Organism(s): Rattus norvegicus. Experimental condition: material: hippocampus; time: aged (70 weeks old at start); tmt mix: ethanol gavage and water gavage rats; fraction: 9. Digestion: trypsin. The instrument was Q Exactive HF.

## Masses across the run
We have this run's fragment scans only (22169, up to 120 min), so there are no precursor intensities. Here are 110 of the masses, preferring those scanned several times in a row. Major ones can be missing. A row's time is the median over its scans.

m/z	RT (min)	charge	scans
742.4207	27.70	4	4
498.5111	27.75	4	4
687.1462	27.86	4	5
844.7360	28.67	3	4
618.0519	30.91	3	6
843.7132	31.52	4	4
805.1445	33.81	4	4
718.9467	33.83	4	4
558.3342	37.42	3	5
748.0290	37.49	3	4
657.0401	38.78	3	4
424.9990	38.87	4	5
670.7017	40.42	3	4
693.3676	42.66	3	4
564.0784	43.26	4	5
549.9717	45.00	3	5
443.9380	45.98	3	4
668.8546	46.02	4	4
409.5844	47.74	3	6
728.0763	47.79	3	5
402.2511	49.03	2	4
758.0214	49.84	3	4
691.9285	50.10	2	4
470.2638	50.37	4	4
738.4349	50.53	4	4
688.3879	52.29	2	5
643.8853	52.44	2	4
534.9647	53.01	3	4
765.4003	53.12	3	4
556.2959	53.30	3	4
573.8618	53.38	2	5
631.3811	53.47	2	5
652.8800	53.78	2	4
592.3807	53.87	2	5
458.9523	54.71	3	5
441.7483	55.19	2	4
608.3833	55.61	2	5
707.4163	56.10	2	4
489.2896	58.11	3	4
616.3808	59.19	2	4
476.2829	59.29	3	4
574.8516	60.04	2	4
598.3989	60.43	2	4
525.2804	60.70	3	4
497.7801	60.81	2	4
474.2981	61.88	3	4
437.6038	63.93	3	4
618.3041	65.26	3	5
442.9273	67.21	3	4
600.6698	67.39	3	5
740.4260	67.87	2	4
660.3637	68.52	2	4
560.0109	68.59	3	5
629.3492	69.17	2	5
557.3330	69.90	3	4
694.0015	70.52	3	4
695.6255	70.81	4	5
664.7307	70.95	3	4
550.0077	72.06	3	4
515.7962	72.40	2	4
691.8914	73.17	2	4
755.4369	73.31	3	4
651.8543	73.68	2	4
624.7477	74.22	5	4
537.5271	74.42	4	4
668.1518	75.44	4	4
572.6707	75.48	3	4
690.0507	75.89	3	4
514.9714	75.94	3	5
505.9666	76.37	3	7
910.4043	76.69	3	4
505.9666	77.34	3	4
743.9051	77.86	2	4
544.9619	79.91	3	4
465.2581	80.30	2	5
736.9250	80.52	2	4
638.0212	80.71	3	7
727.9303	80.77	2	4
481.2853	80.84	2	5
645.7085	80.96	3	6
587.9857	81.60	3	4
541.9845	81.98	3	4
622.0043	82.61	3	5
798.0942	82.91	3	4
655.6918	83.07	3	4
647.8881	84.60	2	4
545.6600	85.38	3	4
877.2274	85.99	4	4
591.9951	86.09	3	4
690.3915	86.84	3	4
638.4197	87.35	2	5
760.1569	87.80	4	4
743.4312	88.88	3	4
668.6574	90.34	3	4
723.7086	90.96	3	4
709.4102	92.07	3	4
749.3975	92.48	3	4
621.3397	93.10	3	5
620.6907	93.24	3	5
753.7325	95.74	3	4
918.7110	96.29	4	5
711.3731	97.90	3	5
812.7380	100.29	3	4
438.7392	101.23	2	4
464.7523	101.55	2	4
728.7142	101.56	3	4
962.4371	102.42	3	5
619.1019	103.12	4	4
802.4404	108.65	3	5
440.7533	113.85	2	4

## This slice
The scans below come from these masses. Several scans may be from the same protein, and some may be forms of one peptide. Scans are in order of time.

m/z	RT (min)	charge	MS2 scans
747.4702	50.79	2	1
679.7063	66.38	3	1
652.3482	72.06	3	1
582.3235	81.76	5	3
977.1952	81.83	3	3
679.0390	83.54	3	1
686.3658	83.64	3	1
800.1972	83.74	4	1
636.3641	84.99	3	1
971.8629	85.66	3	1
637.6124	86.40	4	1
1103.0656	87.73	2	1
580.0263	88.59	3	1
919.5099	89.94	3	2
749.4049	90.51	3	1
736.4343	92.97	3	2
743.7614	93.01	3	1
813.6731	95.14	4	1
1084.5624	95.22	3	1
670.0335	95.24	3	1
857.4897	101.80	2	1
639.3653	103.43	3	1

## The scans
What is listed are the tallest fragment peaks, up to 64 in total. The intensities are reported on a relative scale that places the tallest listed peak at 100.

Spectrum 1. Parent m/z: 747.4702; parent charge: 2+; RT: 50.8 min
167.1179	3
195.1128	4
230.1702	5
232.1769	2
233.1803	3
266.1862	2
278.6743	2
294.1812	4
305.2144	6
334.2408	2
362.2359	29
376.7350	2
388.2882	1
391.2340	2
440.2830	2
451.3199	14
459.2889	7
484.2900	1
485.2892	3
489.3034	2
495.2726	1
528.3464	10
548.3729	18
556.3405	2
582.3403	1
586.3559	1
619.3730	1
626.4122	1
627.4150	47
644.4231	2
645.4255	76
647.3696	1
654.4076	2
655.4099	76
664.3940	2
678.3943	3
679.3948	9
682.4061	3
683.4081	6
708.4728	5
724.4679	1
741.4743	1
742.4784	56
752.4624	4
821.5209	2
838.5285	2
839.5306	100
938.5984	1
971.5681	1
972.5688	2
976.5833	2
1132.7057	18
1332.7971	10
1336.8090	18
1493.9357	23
Match: [TMTpro]-GPPVPPPPK[TMTpro]
Match confidence: high
Fragment matches: y1 at 451.3199, y2 at 548.3729, y3 at 645.4255, y4 at 742.4784, y5 at 839.5306, y6 at 938.5984, y8 at 1132.7057, b1 at 362.2359, b2 at 459.2889, b3 at 556.3405, b4 at 655.4099, b5 at 752.4624, y3-H2O at 627.4150, y4-H2O at 724.4679, a1 at 334.2408, a3 at 528.3464, precursor at 1493.9357, internal PP-CO at 167.1179, internal PP at 195.1128, internal PPV at 294.1812, internal PPVP at 391.2340, whole tag at 305.2144

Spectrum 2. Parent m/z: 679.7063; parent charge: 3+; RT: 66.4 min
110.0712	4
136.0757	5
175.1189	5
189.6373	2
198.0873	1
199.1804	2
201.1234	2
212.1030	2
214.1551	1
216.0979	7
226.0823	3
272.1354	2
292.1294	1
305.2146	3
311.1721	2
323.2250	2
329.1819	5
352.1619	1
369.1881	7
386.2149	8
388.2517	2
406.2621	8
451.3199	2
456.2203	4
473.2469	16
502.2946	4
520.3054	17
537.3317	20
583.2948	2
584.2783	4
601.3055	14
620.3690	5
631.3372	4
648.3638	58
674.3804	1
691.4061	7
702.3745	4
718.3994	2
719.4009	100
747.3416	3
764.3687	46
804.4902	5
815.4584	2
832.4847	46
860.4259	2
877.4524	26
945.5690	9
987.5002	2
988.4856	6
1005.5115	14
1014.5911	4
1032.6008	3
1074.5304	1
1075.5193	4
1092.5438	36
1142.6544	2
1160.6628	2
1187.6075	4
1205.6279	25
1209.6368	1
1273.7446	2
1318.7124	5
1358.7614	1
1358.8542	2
Match: [TMTpro]-TNQAILSQLYQSPNR
Match confidence: high
Fragment matches: y1 at 175.1189, y3 at 386.2149, y4 at 473.2469, y5 at 601.3055, y6 at 764.3687, y7 at 877.4524, y8 at 1005.5115, y9 at 1092.5438, y10 at 1205.6279, y11 at 1318.7124, b1 at 406.2621, b2 at 520.3054, b3 at 648.3638, b4 at 719.4009, b5 at 832.4847, b6 at 945.5690, b7 at 1032.6008, b8 at 1160.6628, b9 at 1273.7446, y2-NH3 at 272.1354, y3-NH3 at 369.1881, y4-NH3 at 456.2203, y5-H2O at 583.2948, y5-NH3 at 584.2783, y6-NH3 at 747.3416, y7-NH3 at 860.4259, y8-H2O at 987.5002, y8-NH3 at 988.4856, y9-H2O at 1074.5304, y9-NH3 at 1075.5193, y10-H2O at 1187.6075, b2-H2O at 502.2946, b3-NH3 at 631.3372, b4-NH3 at 702.3745, b5-NH3 at 815.4584, b7-H2O at 1014.5911, b8-H2O at 1142.6544, a3 at 620.3690, a4 at 691.4061, a5 at 804.4902, internal SQ-H2O at 198.0873, internal LS at 201.1234, internal PN at 212.1030, internal SQ at 216.0979, internal YQ at 292.1294, internal LSQ-H2O at 311.1721, internal LSQ at 329.1819, imm Y at 136.0757, whole tag at 305.2146

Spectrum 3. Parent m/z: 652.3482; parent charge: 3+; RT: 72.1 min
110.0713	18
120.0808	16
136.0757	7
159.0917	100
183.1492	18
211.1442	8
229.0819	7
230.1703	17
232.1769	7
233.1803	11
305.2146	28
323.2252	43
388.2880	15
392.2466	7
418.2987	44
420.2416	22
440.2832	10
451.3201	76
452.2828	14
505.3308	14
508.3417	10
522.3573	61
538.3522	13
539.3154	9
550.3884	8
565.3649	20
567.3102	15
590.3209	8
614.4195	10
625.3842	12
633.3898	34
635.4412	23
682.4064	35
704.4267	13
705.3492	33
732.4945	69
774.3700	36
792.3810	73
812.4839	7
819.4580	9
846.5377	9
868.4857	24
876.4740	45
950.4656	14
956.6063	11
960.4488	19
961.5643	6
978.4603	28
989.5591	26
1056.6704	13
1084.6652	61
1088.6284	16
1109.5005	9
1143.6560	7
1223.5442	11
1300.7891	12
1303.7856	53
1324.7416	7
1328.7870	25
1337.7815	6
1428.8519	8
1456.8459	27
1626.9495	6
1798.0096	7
Match: [TMTpro]-GNNDSWMNPLAK[TMTpro]
Match confidence: high
Fragment matches: y1 at 451.3201, y2 at 522.3573, y3 at 635.4412, y4 at 732.4945, y5 at 846.5377, b3 at 590.3209, b4 at 705.3492, b5 at 792.3810, b6 at 978.4603, b7 at 1109.5005, b8 at 1223.5442, y2-NH3 at 505.3308, b5-H2O at 774.3700, b6-H2O at 960.4488, a6 at 950.4656, imm W at 159.0917, whole tag at 305.2146

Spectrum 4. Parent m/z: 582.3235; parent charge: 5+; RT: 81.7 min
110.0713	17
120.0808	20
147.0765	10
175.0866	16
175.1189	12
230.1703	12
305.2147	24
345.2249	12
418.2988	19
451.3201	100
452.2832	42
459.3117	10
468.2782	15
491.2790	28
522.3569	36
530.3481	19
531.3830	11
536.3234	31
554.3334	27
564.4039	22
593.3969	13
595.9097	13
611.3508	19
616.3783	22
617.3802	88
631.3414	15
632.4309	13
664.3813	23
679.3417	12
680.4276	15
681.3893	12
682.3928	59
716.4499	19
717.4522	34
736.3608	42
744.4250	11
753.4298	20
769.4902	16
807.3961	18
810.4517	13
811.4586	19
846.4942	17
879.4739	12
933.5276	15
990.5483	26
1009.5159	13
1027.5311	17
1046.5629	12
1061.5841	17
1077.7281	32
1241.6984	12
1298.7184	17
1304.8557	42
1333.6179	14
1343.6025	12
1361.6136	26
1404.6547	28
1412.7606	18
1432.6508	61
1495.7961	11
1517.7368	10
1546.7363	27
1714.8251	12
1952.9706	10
Match: [TMTpro]-IITHPNFNGNTLDNDIM[Oxidation]LIK[TMTpro]
Match confidence: fairly high
Fragment matches: y1 at 451.3201, y2 at 564.4039, b1 at 418.2988, b2 at 531.3830, b3 at 632.4309, b4 at 769.4902, b8 at 1241.6984, b9 at 1298.7184, b10 at 1412.7606, b11-H2O at 1495.7961, b15-H2O at 1952.9706, imm H at 110.0713, imm F at 120.0808, whole tag at 305.2147

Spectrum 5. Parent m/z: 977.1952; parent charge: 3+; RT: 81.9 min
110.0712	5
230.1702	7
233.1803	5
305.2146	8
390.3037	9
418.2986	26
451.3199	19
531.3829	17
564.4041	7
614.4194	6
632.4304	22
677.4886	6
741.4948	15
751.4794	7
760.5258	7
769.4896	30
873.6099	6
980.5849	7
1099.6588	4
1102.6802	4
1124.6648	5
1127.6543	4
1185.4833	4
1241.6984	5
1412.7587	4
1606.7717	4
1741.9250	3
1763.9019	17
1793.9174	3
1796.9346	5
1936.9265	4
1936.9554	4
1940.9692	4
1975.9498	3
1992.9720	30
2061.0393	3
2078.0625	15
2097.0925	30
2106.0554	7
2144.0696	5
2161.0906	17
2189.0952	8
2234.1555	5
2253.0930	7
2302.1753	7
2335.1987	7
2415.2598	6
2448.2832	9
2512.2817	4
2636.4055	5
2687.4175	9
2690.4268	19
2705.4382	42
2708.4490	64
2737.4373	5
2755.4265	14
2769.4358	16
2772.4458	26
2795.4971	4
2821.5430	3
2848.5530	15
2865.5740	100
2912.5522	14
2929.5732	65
Relative to scan 4, the neutral mass is about 21.98 Da heavier. The peaks in common include that scan's b1, b2, b3, b4, b8, b10, y1 and y2.
Match: [TMTpro]-IITHPNFNGNTLDNDIM[Oxidation]LIK[TMTpro] with a sodium ion in place of a proton (+21.982 Da); the site is not settled
Match confidence: fairly high
Fragment matches: y1 at 451.3199, y2 at 564.4041, y3 at 677.4886, y16 at 2161.0906, y19 at 2512.2817, b1 at 418.2986, b2 at 531.3829, b3 at 632.4304, b4 at 769.4896, b6 at 980.5849, b7 at 1127.6543, b8 at 1241.6984, b10 at 1412.7587, b13 at 1763.9019, b15 at 1992.9720, b16 at 2106.0554, b17 at 2253.0930, y4-CH4SO at 760.5258, y5-CH4SO at 873.6099, y7-CH4SO at 1102.6802, y16-CH4SO at 2097.0925, y16-NH3 at 2144.0696, y17-CH4SO at 2234.1555, y18-CH4SO at 2335.1987, y19-CH4SO at 2448.2832, b3-H2O at 614.4194, b4-H2O at 751.4794, b15-NH3 at 1975.9498, b17-CH4SO at 2189.0952, b18-CH4SO at 2302.1753, b19-CH4SO at 2415.2598, a1 at 390.3037, a4 at 741.4948, a7 at 1099.6588, a16 at 2078.0625, precursor at 2929.5732, imm H at 110.0712, whole tag at 305.2146

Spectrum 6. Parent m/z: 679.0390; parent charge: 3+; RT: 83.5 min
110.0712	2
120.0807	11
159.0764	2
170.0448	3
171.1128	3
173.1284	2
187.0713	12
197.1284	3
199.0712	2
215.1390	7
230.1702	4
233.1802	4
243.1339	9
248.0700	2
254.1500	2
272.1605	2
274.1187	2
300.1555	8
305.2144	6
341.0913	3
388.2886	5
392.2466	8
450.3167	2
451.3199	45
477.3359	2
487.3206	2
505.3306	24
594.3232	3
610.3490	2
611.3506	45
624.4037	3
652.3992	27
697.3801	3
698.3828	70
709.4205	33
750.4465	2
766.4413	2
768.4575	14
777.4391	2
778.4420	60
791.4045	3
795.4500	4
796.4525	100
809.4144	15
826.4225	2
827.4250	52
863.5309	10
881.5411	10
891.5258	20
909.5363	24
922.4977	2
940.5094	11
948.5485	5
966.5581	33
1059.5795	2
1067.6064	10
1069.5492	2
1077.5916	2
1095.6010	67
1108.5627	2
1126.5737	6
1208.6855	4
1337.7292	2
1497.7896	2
Match: [TMTpro]-SLFGSIGEIESC[Carbamidomethyl]K[TMTpro]
Match confidence: high
Fragment matches: y1 at 451.3199, y2 at 611.3506, y3 at 698.3828, y4 at 827.4250, y5 at 940.5094, y6 at 1069.5492, y7 at 1126.5737, b1 at 392.2466, b2 at 505.3306, b3 at 652.3992, b4 at 709.4205, b5 at 796.4525, b6 at 909.5363, b7 at 966.5581, b8 at 1095.6010, b9 at 1208.6855, b10 at 1337.7292, y2-NH3 at 594.3232, y4-H2O at 809.4144, y5-H2O at 922.4977, y7-H2O at 1108.5627, b2-H2O at 487.3206, b5-H2O at 778.4420, b6-H2O at 891.5258, b7-H2O at 948.5485, b8-H2O at 1077.5916, a2 at 477.3359, a3 at 624.4037, a5 at 768.4575, a6 at 881.5411, a8 at 1067.6064, internal GE-CO at 159.0764, internal IG at 171.1128, internal GE at 187.0713, internal EI-CO at 215.1390, internal EI at 243.1339, internal SC[Carbamidomethyl] at 248.0700, internal IGE at 300.1555, imm F at 120.0807, whole tag at 305.2144

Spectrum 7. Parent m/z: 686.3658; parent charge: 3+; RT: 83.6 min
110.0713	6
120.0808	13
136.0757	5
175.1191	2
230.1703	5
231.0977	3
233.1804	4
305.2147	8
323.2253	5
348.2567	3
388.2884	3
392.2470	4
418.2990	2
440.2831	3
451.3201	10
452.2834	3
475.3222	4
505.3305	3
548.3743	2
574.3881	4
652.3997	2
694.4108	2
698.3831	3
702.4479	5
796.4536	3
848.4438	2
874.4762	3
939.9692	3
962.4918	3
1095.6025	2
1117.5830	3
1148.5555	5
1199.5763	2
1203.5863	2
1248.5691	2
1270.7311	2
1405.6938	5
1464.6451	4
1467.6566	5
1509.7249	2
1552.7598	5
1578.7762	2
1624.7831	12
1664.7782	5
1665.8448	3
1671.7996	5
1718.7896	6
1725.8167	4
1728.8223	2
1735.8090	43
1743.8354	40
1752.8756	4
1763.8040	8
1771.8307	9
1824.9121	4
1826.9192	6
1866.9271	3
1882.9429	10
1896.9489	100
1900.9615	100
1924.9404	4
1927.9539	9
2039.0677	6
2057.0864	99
Match: [TMTpro]-SLFGSIGEIESC[Carbamidomethyl]K[TMTpro] + a sodium ion in place of a proton (+21.982 Da) (site open)
Match confidence: low
Fragment matches: y1 at 451.3201, y3 at 698.3831, y5 at 962.4918, y7 at 1148.5555, y10 at 1405.6938, y11 at 1552.7598, y12 at 1665.8448, b1 at 392.2470, b2 at 505.3305, b3 at 652.3997, b5 at 796.4536, b8 at 1095.6025, precursor at 2057.0864, imm F at 120.0808, whole tag at 305.2147

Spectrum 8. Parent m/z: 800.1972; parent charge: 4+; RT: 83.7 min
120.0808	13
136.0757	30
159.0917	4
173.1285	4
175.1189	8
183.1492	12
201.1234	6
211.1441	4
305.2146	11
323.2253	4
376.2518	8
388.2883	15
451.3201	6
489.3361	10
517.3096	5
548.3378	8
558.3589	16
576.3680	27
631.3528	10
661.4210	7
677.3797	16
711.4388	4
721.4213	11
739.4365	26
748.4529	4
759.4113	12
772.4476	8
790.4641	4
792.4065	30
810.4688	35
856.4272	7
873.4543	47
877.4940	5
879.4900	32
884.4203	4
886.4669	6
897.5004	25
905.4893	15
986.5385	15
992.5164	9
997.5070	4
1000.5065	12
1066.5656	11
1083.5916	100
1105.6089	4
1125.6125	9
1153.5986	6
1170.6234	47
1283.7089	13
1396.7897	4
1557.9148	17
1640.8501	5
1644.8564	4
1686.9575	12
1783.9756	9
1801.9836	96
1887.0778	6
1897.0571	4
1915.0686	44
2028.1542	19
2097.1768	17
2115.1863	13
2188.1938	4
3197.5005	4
Match: [TMTpro]-ALSYASLDK[TMTpro]EDLLSPINQNTLQR
Match confidence: high
Fragment matches: y1 at 175.1189, y4 at 517.3096, y5 at 631.3528, y6 at 759.4113, y7 at 873.4543, y8 at 986.5385, y9 at 1083.5916, y10 at 1170.6234, y11 at 1283.7089, y12 at 1396.7897, y14 at 1640.8501, y16 at 2188.1938, b1 at 376.2518, b2 at 489.3361, b3 at 576.3680, b4 at 739.4365, b5 at 810.4688, b6 at 897.5004, b8 at 1125.6125, b9 at 1557.9148, b10 at 1686.9575, b11 at 1801.9836, b12 at 1915.0686, b13 at 2028.1542, b14 at 2115.1863, y7-NH3 at 856.4272, y9-NH3 at 1066.5656, y10-NH3 at 1153.5986, b3-H2O at 558.3589, b4-H2O at 721.4213, b6-H2O at 879.4900, b11-H2O at 1783.9756, b12-H2O at 1897.0571, b14-H2O at 2097.1768, a4 at 711.4388, a12 at 1887.0778, internal LS-CO at 173.1285, internal PI-CO at 183.1492, internal LS at 201.1234, internal PI at 211.1441, internal DK[TMTpro] at 548.3378, internal LDK[TMTpro] at 661.4210, internal DK[TMTpro]E at 677.3797, internal SLDK[TMTpro] at 748.4529, internal LDK[TMTpro]E at 790.4641, internal DK[TMTpro]ED at 792.4065, imm Y at 136.0757, whole tag at 305.2146

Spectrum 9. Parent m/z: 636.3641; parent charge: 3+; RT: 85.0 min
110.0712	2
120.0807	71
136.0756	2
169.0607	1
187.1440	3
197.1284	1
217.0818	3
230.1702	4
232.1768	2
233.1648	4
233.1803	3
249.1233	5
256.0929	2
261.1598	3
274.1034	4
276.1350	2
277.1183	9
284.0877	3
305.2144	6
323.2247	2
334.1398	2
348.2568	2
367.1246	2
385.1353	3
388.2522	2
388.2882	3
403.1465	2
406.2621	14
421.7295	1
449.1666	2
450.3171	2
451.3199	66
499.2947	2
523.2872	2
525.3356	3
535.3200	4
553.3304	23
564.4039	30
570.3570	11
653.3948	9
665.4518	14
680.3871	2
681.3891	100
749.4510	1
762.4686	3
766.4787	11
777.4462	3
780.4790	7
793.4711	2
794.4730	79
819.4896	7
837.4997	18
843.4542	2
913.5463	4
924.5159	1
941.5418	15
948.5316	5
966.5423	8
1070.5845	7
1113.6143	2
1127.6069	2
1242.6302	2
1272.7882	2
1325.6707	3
Match: [TMTpro]-TFQLFEGDTLK[TMTpro]
Match confidence: high
Fragment matches: y1 at 451.3199, y2 at 564.4039, y3 at 665.4518, y4 at 780.4790, y5 at 837.4997, y6 at 966.5423, y7 at 1113.6143, b1 at 406.2621, b2 at 553.3304, b3 at 681.3891, b4 at 794.4730, b5 at 941.5418, b6 at 1070.5845, b7 at 1127.6069, b8 at 1242.6302, y4-H2O at 762.4686, y5-H2O at 819.4896, y6-H2O at 948.5316, b2-H2O at 535.3200, b4-NH3 at 777.4462, b5-NH3 at 924.5159, b9-H2O at 1325.6707, a2 at 525.3356, a3 at 653.3948, a4 at 766.4787, a5 at 913.5463, internal DT at 217.0818, internal LF-CO at 233.1648, internal FE-CO at 249.1233, internal GDT-H2O at 256.0929, internal LF at 261.1598, internal GDT at 274.1034, internal FQ at 276.1350, internal FE at 277.1183, internal FEG at 334.1398, internal EGDT at 403.1465, internal FEGD at 449.1666, imm F at 120.0807, whole tag at 305.2144

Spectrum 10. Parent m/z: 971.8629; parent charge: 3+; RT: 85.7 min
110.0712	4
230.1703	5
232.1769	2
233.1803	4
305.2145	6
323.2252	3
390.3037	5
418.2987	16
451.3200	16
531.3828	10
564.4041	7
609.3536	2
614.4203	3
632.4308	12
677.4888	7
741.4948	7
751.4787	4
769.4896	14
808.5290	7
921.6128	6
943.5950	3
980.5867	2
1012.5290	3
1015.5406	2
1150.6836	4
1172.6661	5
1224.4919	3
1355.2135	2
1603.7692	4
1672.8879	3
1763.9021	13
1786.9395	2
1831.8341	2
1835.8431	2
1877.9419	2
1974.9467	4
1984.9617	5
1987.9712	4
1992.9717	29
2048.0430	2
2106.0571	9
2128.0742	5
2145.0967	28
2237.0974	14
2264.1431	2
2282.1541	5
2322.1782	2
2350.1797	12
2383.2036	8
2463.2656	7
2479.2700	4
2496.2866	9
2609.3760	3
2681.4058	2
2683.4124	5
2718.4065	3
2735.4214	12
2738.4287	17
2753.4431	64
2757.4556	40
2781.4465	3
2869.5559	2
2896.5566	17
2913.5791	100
Against scan 5, this peptide measures about 16.00 Da lighter. The peaks in common include scan 5's b4, b6, b13, b15, b16, y1, y2 and y3. Shifted by that mass: that scan's b17 to 2237.0974, y16 to 2145.0967, y19 to 2496.2866.
Match: [TMTpro]-IITHPNFNGNTLDNDIMLIK[TMTpro] + a sodium ion in place of a proton (+21.982 Da) (site open)
Match confidence: fairly high
Fragment matches: y1 at 451.3200, y2 at 564.4041, y3 at 677.4888, y4 at 808.5290, y5 at 921.6128, y7 at 1150.6836, y12 at 1672.8879, y13 at 1786.9395, y15 at 2048.0430, y16 at 2145.0967, y17 at 2282.1541, y18 at 2383.2036, y19 at 2496.2866, b1 at 418.2987, b2 at 531.3828, b3 at 632.4308, b4 at 769.4896, b6 at 980.5867, b13 at 1763.9021, b14 at 1877.9419, b15 at 1992.9717, b16 at 2106.0571, b17 at 2237.0974, b18 at 2350.1797, b19 at 2463.2656, y16-NH3 at 2128.0742, y17-H2O at 2264.1431, y19-NH3 at 2479.2700, b3-H2O at 614.4203, b4-H2O at 751.4787, b15-H2O at 1974.9467, a1 at 390.3037, a4 at 741.4948, a18 at 2322.1782, precursor at 2913.5791, imm H at 110.0712, whole tag at 305.2145

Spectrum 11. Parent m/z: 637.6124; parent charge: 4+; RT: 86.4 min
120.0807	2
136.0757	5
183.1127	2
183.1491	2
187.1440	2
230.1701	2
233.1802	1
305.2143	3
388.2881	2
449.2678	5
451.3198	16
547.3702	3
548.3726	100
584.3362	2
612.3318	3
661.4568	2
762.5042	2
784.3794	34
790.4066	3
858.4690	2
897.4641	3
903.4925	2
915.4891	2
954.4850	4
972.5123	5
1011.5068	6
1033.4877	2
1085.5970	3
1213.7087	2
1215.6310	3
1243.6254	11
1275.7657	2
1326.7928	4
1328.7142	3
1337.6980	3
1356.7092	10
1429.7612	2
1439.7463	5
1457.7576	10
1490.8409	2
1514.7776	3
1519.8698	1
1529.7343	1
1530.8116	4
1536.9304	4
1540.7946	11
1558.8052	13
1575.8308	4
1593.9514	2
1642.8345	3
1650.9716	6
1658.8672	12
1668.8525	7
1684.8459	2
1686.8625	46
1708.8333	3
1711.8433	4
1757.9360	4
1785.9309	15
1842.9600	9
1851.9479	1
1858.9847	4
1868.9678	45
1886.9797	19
Match: no confident match

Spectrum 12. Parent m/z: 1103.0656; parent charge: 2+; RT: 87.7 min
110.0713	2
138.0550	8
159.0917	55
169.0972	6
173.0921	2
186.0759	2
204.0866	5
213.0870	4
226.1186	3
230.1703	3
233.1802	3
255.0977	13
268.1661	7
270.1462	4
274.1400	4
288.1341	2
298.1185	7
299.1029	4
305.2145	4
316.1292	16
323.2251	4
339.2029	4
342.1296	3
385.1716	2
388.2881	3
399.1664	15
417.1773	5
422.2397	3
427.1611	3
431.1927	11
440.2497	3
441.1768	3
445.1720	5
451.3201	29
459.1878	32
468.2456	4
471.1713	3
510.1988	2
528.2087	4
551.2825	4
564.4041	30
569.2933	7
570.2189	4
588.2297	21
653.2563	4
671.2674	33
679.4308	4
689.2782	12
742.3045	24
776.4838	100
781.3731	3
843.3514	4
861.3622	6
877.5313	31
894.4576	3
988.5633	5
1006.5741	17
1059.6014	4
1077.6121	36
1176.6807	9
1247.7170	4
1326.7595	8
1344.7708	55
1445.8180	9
Match: [Acetyl]-TEWETATPAVAETPDIK[TMTpro]
Match confidence: high
Fragment matches: y1 at 451.3201, y2 at 564.4041, y3 at 679.4308, y4 at 776.4838, y5 at 877.5313, y6 at 1006.5741, y7 at 1077.6121, y8 at 1176.6807, y9 at 1247.7170, y10 at 1344.7708, y11 at 1445.8180, b3 at 459.1878, b4 at 588.2297, b5 at 689.2782, b7 at 861.3622, y6-H2O at 988.5633, y7-H2O at 1059.6014, y10-H2O at 1326.7595, b2-H2O at 255.0977, b3-H2O at 441.1768, b4-H2O at 570.2189, b5-H2O at 671.2674, b6-H2O at 742.3045, b7-H2O at 843.3514, a3 at 431.1927, internal PA at 169.0972, internal TA at 173.0921, internal PD at 213.0870, internal PAV at 268.1661, internal ATP at 270.1462, internal TAT at 274.1400, internal EW-CO at 288.1341, internal EW-H2O at 298.1185, internal EW at 316.1292, internal PAVA at 339.2029, internal WET-H2O at 399.1664, internal WET at 417.1773, internal EWE-H2O at 427.1611, internal EWE at 445.1720, internal PAVAE at 468.2456, internal PAVAET at 569.2933, imm W at 159.0917, whole tag at 305.2145

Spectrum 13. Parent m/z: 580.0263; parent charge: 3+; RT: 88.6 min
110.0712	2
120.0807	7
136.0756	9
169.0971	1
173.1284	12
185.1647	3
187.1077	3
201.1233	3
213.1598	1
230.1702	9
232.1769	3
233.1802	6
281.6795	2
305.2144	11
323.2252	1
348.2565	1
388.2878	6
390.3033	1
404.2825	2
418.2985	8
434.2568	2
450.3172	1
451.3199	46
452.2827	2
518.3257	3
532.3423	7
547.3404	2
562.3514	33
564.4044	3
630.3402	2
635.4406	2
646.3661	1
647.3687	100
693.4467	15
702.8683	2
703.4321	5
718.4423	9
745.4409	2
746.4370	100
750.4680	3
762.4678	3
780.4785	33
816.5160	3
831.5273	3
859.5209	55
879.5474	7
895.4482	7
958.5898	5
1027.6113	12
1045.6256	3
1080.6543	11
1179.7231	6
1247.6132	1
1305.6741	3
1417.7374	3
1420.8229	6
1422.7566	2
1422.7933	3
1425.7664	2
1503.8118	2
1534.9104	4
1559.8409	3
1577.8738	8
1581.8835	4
Match: [TMTpro]-LNDVLVSLEK[TMTpro]
Match confidence: high
Fragment matches: y1 at 451.3199, y3 at 693.4467, y4 at 780.4785, y5 at 879.5474, b1 at 418.2985, b2 at 532.3423, b3 at 647.3687, b4 at 746.4370, b5 at 859.5209, b6 at 958.5898, b7 at 1045.6256, y2-H2O at 562.3514, y2-H2O^2 at 281.6795, y4-H2O at 762.4678, b3-NH3 at 630.3402, b7-H2O at 1027.6113, a1 at 390.3033, a4 at 718.4423, a5 at 831.5273, internal VS-H2O at 169.0971, internal SL-CO at 173.1284, internal VL-CO at 185.1647, internal VS at 187.1077, internal SL at 201.1233, internal VL at 213.1598, whole tag at 305.2144

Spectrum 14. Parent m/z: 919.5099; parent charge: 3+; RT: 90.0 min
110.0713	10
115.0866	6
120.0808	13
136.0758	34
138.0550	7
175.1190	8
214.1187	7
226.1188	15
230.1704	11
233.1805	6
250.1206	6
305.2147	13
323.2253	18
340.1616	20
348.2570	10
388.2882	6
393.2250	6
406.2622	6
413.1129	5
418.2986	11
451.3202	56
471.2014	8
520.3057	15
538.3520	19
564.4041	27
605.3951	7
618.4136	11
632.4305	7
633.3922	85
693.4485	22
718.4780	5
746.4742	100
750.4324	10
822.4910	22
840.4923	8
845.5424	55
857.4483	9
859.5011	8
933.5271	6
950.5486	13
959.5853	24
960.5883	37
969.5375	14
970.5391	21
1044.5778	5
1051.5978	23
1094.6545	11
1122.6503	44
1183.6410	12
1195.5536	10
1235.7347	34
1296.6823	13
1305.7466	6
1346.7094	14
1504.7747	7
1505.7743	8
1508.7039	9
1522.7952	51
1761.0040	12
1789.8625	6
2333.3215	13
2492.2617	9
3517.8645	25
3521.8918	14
Match: [TMTpro]-TNLIVNYLPQNMTQEELK[TMTpro]
Match confidence: high
Fragment matches: y1 at 451.3202, y2 at 564.4041, y3 at 693.4485, y4 at 822.4910, y5 at 950.5486, y6 at 1051.5978, y8 at 1296.6823, b1 at 406.2622, b2 at 520.3057, b3 at 633.3922, b4 at 746.4742, b5 at 845.5424, b6 at 959.5853, b7 at 1122.6503, b8 at 1235.7347, y5-NH3 at 933.5271, y10-NH3 at 1504.7747, a3 at 605.3951, a4 at 718.4780, a7 at 1094.6545, internal VN at 214.1187, internal PQ at 226.1188, internal PQN at 340.1616, internal PQNM at 471.2014, imm Y at 136.0758, whole tag at 305.2147, y10-NH3 isotope at 1505.7743

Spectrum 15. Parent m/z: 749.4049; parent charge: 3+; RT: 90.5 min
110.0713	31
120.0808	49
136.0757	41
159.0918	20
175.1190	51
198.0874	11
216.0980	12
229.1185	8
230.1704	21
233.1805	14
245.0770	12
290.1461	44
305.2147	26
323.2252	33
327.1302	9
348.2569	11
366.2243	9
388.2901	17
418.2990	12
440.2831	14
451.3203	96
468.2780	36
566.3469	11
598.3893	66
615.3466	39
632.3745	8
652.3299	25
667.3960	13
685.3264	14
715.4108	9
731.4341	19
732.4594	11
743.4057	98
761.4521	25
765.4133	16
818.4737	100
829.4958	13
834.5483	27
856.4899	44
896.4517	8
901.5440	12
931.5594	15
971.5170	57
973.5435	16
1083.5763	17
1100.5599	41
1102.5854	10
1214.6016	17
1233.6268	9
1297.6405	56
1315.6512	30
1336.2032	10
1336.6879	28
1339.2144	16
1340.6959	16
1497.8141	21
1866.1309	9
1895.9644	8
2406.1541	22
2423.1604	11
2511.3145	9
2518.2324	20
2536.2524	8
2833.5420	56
Match: [TMTpro]-YFQLDENTIGYFK[TMTpro]
Match confidence: high
Fragment matches: y1 at 451.3203, y2 at 598.3893, y3 at 761.4521, y4 at 818.4737, y5 at 931.5594, b1 at 468.2780, b2 at 615.3466, b3 at 743.4057, b4 at 856.4899, b5 at 971.5170, b6 at 1100.5599, b7 at 1214.6016, b8 at 1315.6512, b8-H2O at 1297.6405, a1 at 440.2831, a3 at 715.4108, internal NT-H2O at 198.0874, internal NT at 216.0980, internal LD at 229.1185, internal DE at 245.0770, imm F at 120.0808, imm Y at 136.0757, whole tag at 305.2147

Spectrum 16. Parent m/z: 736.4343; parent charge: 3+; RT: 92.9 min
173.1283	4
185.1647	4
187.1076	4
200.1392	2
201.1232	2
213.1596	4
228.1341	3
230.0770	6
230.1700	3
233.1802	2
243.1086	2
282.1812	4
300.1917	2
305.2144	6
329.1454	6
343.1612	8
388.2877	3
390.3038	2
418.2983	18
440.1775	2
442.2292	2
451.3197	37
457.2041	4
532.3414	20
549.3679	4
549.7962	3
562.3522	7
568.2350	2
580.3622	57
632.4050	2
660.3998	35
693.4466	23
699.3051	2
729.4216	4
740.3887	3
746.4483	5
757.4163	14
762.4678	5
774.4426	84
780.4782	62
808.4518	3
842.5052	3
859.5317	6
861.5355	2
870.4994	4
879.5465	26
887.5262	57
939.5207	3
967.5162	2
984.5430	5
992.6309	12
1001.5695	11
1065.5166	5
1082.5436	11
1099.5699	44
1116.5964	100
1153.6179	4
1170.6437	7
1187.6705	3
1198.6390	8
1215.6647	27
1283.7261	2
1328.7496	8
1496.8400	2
Relative to scan 13, the neutral mass is about 469.22 Da heavier. Recurring here: scan 13's b1, b2, y1, y3, y4 and y5. Moved by the same mass: scan 13's b3 to 1116.5964 (b7 here), b4 to 1215.6647 (b8 here), b5 to 1328.7496 (b9 here).
Match: [TMTpro]-LNQNLNDVLVSLEK[TMTpro]
Match confidence: high
Fragment matches: y1 at 451.3197, y2 at 580.3622, y3 at 693.4466, y4 at 780.4782, y5 at 879.5465, y6 at 992.6309, b1 at 418.2983, b2 at 532.3414, b3 at 660.3998, b4 at 774.4426, b5 at 887.5262, b6 at 1001.5695, b7 at 1116.5964, b8 at 1215.6647, b9 at 1328.7496, y2-H2O at 562.3522, y4-H2O at 762.4678, y5-H2O at 861.5355, b4-NH3 at 757.4163, b5-NH3 at 870.4994, b6-NH3 at 984.5430, b7-NH3 at 1099.5699, b8-NH3 at 1198.6390, b11-H2O at 1496.8400, a1 at 390.3038, a3 at 632.4050, a4 at 746.4483, a5 at 859.5317, a8 at 1187.6705, internal SL-CO at 173.1283, internal VL-CO at 185.1647, internal VS at 187.1076, internal NL-CO at 200.1392, internal SL at 201.1232, internal VL at 213.1596, internal NL at 228.1341, internal ND at 230.0770, internal NQ at 243.1086, internal LVS-H2O at 282.1812, internal LVS at 300.1917, internal NDV at 329.1454, internal LND at 343.1612, internal LNDV at 442.2292, internal NLND at 457.2041, whole tag at 305.2144

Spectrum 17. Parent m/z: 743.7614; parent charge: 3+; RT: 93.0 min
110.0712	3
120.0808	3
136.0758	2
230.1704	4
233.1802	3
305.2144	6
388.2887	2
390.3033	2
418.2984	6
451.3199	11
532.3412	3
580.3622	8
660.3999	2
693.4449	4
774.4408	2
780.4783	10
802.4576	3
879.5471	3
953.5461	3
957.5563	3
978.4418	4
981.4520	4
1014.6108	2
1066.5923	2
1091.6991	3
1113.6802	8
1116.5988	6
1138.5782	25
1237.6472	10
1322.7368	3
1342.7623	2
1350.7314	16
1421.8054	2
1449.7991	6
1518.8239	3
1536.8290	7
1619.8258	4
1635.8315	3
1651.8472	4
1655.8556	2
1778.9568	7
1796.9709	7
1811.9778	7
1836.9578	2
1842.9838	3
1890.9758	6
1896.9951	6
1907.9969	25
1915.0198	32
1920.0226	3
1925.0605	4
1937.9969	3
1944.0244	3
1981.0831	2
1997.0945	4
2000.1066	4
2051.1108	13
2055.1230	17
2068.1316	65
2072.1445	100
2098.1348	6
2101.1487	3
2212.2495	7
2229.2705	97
Relative to scan 16, the neutral mass is about 21.98 Da heavier. Shared peaks include scan 16's b2, b3, b4, y1, y2, y3, y4 and y5. Moved by the same mass: scan 16's b7 to 1138.5782, b8 to 1237.6472, b9 to 1350.7314.
Match: [TMTpro]-LNQNLNDVLVSLEK[TMTpro] with a sodium ion in place of a proton (+21.982 Da) (unlocalised)
Match confidence: fairly high
Fragment matches: y1 at 451.3199, y2 at 580.3622, y3 at 693.4449, y4 at 780.4783, y5 at 879.5471, y7 at 1091.6991, y9 at 1342.7623, y13 at 1811.9778, b1 at 418.2984, b2 at 532.3412, b3 at 660.3999, b4 at 774.4408, b7 at 1138.5782, b8 at 1237.6472, b9 at 1350.7314, b10 at 1449.7991, b11 at 1536.8290, b13 at 1778.9568, b11-H2O at 1518.8239, a1 at 390.3033, a9 at 1322.7368, a10 at 1421.8054, precursor at 2229.2705, whole tag at 305.2144

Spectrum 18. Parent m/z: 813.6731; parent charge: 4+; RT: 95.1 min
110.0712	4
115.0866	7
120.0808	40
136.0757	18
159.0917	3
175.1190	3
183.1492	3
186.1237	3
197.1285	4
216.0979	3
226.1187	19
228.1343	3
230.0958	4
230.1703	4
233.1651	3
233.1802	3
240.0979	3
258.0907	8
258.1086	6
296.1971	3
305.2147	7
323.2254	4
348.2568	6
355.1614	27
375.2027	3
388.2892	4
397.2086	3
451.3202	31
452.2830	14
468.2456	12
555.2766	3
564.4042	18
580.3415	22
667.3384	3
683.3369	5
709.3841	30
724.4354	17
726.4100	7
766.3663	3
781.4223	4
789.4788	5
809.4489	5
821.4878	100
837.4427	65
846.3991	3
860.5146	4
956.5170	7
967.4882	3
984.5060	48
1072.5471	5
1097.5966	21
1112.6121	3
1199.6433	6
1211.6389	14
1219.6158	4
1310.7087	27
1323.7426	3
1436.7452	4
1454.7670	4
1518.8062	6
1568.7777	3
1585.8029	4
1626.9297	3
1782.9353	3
Match: [TMTpro]-FQEQFLNVSGMPQELSQYPC[Carbamidomethyl]LK[TMTpro]
Match confidence: high
Fragment matches: y1 at 451.3202, y2 at 564.4042, y3 at 724.4354, y4 at 821.4878, y6 at 1112.6121, y7 at 1199.6433, b1 at 452.2830, b2 at 580.3415, b3 at 709.3841, b4 at 837.4427, b5 at 984.5060, b6 at 1097.5966, b7 at 1211.6389, b8 at 1310.7087, b10 at 1454.7670, b11 at 1585.8029, b5-NH3 at 967.4882, b10-H2O at 1436.7452, b11-NH3 at 1568.7777, a4 at 809.4489, a5 at 956.5170, internal SQ at 216.0979, internal PQ at 226.1187, internal LN at 228.1343, internal PC[Carbamidomethyl]-CO at 230.0958, internal QE-H2O at 240.0979, internal PC[Carbamidomethyl] at 258.0907, internal QE at 258.1086, internal PQE at 355.1614, internal FLN at 375.2027, internal PQEL at 468.2456, internal PQELS at 555.2766, internal PQELSQ at 683.3369, imm F at 120.0808, imm Y at 136.0757, whole tag at 305.2147

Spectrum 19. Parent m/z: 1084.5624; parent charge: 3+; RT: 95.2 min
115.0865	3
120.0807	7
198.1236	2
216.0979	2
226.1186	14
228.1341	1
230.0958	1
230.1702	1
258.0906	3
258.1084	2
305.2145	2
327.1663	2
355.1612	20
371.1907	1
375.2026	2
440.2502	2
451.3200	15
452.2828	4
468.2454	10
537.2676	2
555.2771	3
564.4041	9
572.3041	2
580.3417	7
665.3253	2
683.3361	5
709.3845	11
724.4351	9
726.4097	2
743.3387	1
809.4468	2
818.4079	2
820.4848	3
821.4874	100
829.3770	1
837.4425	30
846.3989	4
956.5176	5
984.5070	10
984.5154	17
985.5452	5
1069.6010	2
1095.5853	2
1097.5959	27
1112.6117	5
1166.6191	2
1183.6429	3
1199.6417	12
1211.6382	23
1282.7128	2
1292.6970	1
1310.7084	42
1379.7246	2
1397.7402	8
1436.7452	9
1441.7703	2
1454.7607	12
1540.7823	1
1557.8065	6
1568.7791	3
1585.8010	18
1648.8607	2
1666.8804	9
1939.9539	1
Same neutral mass as scan 18, at another charge and at about the same time. Shared peaks include scan 18's b10, b11, y1, y2, y3, y4, y6 and y7.
Match: [TMTpro]-FQEQFLNVSGMPQELSQYPC[Carbamidomethyl]LK[TMTpro]
Match confidence: high
Fragment matches: y1 at 451.3200, y2 at 564.4041, y3 at 724.4351, y4 at 821.4874, y6 at 1112.6117, y7 at 1199.6417, y9 at 1441.7703, y11 at 1666.8804, b1 at 452.2828, b2 at 580.3417, b3 at 709.3845, b4 at 837.4425, b5 at 984.5070, b6 at 1097.5959, b7 at 1211.6382, b8 at 1310.7084, b9 at 1397.7402, b10 at 1454.7607, b11 at 1585.8010, b14 at 1939.9539, y6-NH3 at 1095.5853, y11-H2O at 1648.8607, b8-H2O at 1292.6970, b9-H2O at 1379.7246, b10-H2O at 1436.7452, b11-NH3 at 1568.7791, a4 at 809.4468, a5 at 956.5176, a6 at 1069.6010, a7 at 1183.6429, a8 at 1282.7128, a11 at 1557.8065, internal PQ-CO at 198.1236, internal SQ at 216.0979, internal PQ at 226.1186, internal LN at 228.1341, internal PC[Carbamidomethyl]-CO at 230.0958, internal PC[Carbamidomethyl] at 258.0906, internal QE at 258.1084, internal PQE at 355.1612, internal QEL at 371.1907, internal FLN at 375.2026, internal PQEL at 468.2454, internal PQELS at 555.2771, internal PQELSQ at 683.3361, imm F at 120.0807, whole tag at 305.2145

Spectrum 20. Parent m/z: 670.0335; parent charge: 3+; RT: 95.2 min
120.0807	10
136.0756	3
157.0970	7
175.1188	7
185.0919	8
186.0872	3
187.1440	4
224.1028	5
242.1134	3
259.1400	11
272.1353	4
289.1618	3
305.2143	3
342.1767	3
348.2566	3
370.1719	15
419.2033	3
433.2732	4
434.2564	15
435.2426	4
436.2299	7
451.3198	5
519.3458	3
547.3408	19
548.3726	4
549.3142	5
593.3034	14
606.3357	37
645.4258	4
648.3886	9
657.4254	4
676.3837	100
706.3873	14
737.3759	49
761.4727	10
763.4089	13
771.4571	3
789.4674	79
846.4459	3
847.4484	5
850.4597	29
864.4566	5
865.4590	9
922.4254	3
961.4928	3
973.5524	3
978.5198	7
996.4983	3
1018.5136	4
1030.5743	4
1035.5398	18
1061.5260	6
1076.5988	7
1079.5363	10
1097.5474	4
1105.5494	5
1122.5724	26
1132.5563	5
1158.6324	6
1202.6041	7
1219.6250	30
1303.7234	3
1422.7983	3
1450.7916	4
Match: [TMTpro]-EIELPSGQLMGLFNR
Match confidence: high
Fragment matches: y1 at 175.1188, y2 at 289.1618, y3 at 436.2299, y4 at 549.3142, y5 at 606.3357, y6 at 737.3759, y7 at 850.4597, y8 at 978.5198, y9 at 1035.5398, y10 at 1122.5724, y11 at 1219.6250, b1 at 434.2564, b2 at 547.3408, b3 at 676.3837, b4 at 789.4674, b6 at 973.5524, b7 at 1030.5743, b8 at 1158.6324, y2-NH3 at 272.1353, y3-NH3 at 419.2033, y8-NH3 at 961.4928, y9-NH3 at 1018.5136, y10-NH3 at 1105.5494, y11-NH3 at 1202.6041, b4-H2O at 771.4571, a2 at 519.3458, a3 at 648.3886, a4 at 761.4727, internal PS-CO at 157.0970, internal PS at 185.0919, internal GQ at 186.0872, internal PSG-H2O at 224.1028, internal PSG at 242.1134, internal PSGQ at 370.1719, imm F at 120.0807, whole tag at 305.2143

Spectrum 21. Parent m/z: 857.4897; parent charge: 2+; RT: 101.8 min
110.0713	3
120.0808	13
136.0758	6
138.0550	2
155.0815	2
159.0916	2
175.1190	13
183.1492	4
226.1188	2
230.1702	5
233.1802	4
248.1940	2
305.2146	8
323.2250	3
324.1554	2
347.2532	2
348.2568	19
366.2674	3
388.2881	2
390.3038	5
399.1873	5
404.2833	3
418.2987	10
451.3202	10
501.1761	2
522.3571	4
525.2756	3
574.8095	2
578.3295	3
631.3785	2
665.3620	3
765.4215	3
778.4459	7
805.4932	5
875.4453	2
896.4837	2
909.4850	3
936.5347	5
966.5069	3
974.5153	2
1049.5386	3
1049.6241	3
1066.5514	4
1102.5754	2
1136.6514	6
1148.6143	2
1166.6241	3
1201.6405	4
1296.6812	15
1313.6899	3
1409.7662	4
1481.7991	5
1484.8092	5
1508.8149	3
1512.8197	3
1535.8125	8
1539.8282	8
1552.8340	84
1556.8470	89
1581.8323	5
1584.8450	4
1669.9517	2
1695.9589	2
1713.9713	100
Match: [TMTpro]-LC[Carbamidomethyl]SLMGTVFLLR
Match confidence: high
Fragment matches: y1 at 175.1190, y7 at 805.4932, y8 at 936.5347, y9 at 1049.6241, y10 at 1136.6514, y11 at 1296.6812, b1 at 418.2987, b2 at 578.3295, b3 at 665.3620, b4 at 778.4459, b5 at 909.4850, b6 at 966.5069, b8 at 1166.6241, b9 at 1313.6899, b7-H2O at 1049.5386, b8-H2O at 1148.6143, a1 at 390.3038, precursor at 1713.9713, imm F at 120.0808, whole tag at 305.2146

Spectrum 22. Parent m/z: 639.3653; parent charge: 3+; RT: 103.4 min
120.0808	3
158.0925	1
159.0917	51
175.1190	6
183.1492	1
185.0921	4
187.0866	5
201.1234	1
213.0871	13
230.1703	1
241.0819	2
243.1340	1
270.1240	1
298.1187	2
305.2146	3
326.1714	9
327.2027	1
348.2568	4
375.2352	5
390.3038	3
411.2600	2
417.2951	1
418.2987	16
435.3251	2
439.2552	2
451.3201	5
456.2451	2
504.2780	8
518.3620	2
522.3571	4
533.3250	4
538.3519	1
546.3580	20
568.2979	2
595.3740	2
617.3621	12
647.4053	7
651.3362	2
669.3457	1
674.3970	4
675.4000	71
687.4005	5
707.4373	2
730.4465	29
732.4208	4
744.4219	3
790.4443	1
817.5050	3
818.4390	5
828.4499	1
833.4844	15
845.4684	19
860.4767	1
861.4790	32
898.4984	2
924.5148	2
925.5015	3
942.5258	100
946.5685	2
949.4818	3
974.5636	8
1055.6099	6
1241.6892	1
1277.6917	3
Match: [TMTpro]-LQEWLPDLLETVR
Match confidence: high
Fragment matches: y1 at 175.1190, y3 at 375.2352, y4 at 504.2780, y5 at 617.3621, y6 at 730.4465, y7 at 845.4684, y8 at 942.5258, y9 at 1055.6099, y10 at 1241.6892, b1 at 418.2987, b2 at 546.3580, b3 at 675.4000, b4 at 861.4790, b5 at 974.5636, y1-NH3 at 158.0925, y7-NH3 at 828.4499, y8-H2O at 924.5148, y8-NH3 at 925.5015, a1 at 390.3038, a2 at 518.3620, a3 at 647.4053, a4 at 833.4844, a5 at 946.5685, internal PD-CO at 185.0921, internal TV at 201.1234, internal PD at 213.0871, internal LE at 243.1340, internal LPD at 326.1714, internal LPDL at 439.2552, internal PDLLE at 568.2979, internal PDLLET at 669.3457, imm W at 159.0917, whole tag at 305.2146

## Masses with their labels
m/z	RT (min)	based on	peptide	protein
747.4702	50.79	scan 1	[TMTpro]-GPPVPPPPK[TMTpro]	Bin1
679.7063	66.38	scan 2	[TMTpro]-TNQAILSQLYQSPNR	ELAV-like protein (A6JRF8)
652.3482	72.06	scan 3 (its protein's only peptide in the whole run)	[TMTpro]-GNNDSWMNPLAK[TMTpro]	Tnrc6b (rests on one peptide)
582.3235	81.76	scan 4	[TMTpro]-IITHPNFNGNTLDNDIM[Oxidation]LIK[TMTpro]	Trypsin (P00761) of Sus scrofa, a contaminant
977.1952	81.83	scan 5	[TMTpro]-IITHPNFNGNTLDNDIM[Oxidation]LIK[TMTpro] with a sodium ion in place of a proton (+21.982 Da); the site is not settled	Trypsin (P00761) of Sus scrofa, a contaminant
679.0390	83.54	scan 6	[TMTpro]-SLFGSIGEIESC[Carbamidomethyl]K[TMTpro]	ELAV-like protein (A6JRF8) (or a close relative)
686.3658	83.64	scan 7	[TMTpro]-SLFGSIGEIESC[Carbamidomethyl]K[TMTpro] + a sodium ion in place of a proton (+21.982 Da) (site open) (only a guess)	ELAV-like protein (A6JRF8) (or a close relative), if the peptide is right
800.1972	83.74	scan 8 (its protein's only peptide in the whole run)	[TMTpro]-ALSYASLDK[TMTpro]EDLLSPINQNTLQR	Rictor (rests on one peptide)
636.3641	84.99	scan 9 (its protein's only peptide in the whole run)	[TMTpro]-TFQLFEGDTLK[TMTpro]	Csmd1 (rests on one peptide)
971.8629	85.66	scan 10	[TMTpro]-IITHPNFNGNTLDNDIMLIK[TMTpro] with a sodium ion in place of a proton (+21.982 Da) (unlocalised)	Trypsin (P00761) of Sus scrofa, a contaminant
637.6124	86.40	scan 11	unlabelled	-
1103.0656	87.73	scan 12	[Acetyl]-TEWETATPAVAETPDIK[TMTpro]	Rps5
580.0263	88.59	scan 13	[TMTpro]-LNDVLVSLEK[TMTpro]	Bin1
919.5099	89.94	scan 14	[TMTpro]-TNLIVNYLPQNMTQEELK[TMTpro]	ELAV-like protein (A6JRF8)
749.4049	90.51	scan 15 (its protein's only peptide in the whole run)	[TMTpro]-YFQLDENTIGYFK[TMTpro]	Plekha1 (rests on one peptide)
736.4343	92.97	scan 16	[TMTpro]-LNQNLNDVLVSLEK[TMTpro]	Bin1
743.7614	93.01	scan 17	[TMTpro]-LNQNLNDVLVSLEK[TMTpro] and a sodium ion in place of a proton (+21.982 Da), position not fixed by the fragments	Bin1
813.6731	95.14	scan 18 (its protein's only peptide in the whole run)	[TMTpro]-FQEQFLNVSGMPQELSQYPC[Carbamidomethyl]LK[TMTpro]	Ralgapb (rests on one peptide)
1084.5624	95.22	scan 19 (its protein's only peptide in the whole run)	[TMTpro]-FQEQFLNVSGMPQELSQYPC[Carbamidomethyl]LK[TMTpro]	Ralgapb (rests on one peptide)
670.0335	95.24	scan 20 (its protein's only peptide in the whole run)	[TMTpro]-EIELPSGQLMGLFNR	Nat10 (rests on one peptide)
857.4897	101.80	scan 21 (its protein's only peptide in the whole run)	[TMTpro]-LC[Carbamidomethyl]SLMGTVFLLR	Samd8 (rests on one peptide)
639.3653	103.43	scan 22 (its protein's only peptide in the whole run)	[TMTpro]-LQEWLPDLLETVR	Cog2 (rests on one peptide)

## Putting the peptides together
- Scans 1, 13, 16 and 17: 3 peptides of Myc box-dependent-interacting protein 1 (Bin1, O08839). These scans cover residues 259-272 and 339-347 of its 588 residues.
- Scans 2, 6 and 14: 3 peptides of ELAV-like protein (rCG_53485, A6JRF8). These scans cover residues 39-69 and 210-224 of its 359 residues. 1 of the peptides could also come from a close relative. Scan 7 may belong here too.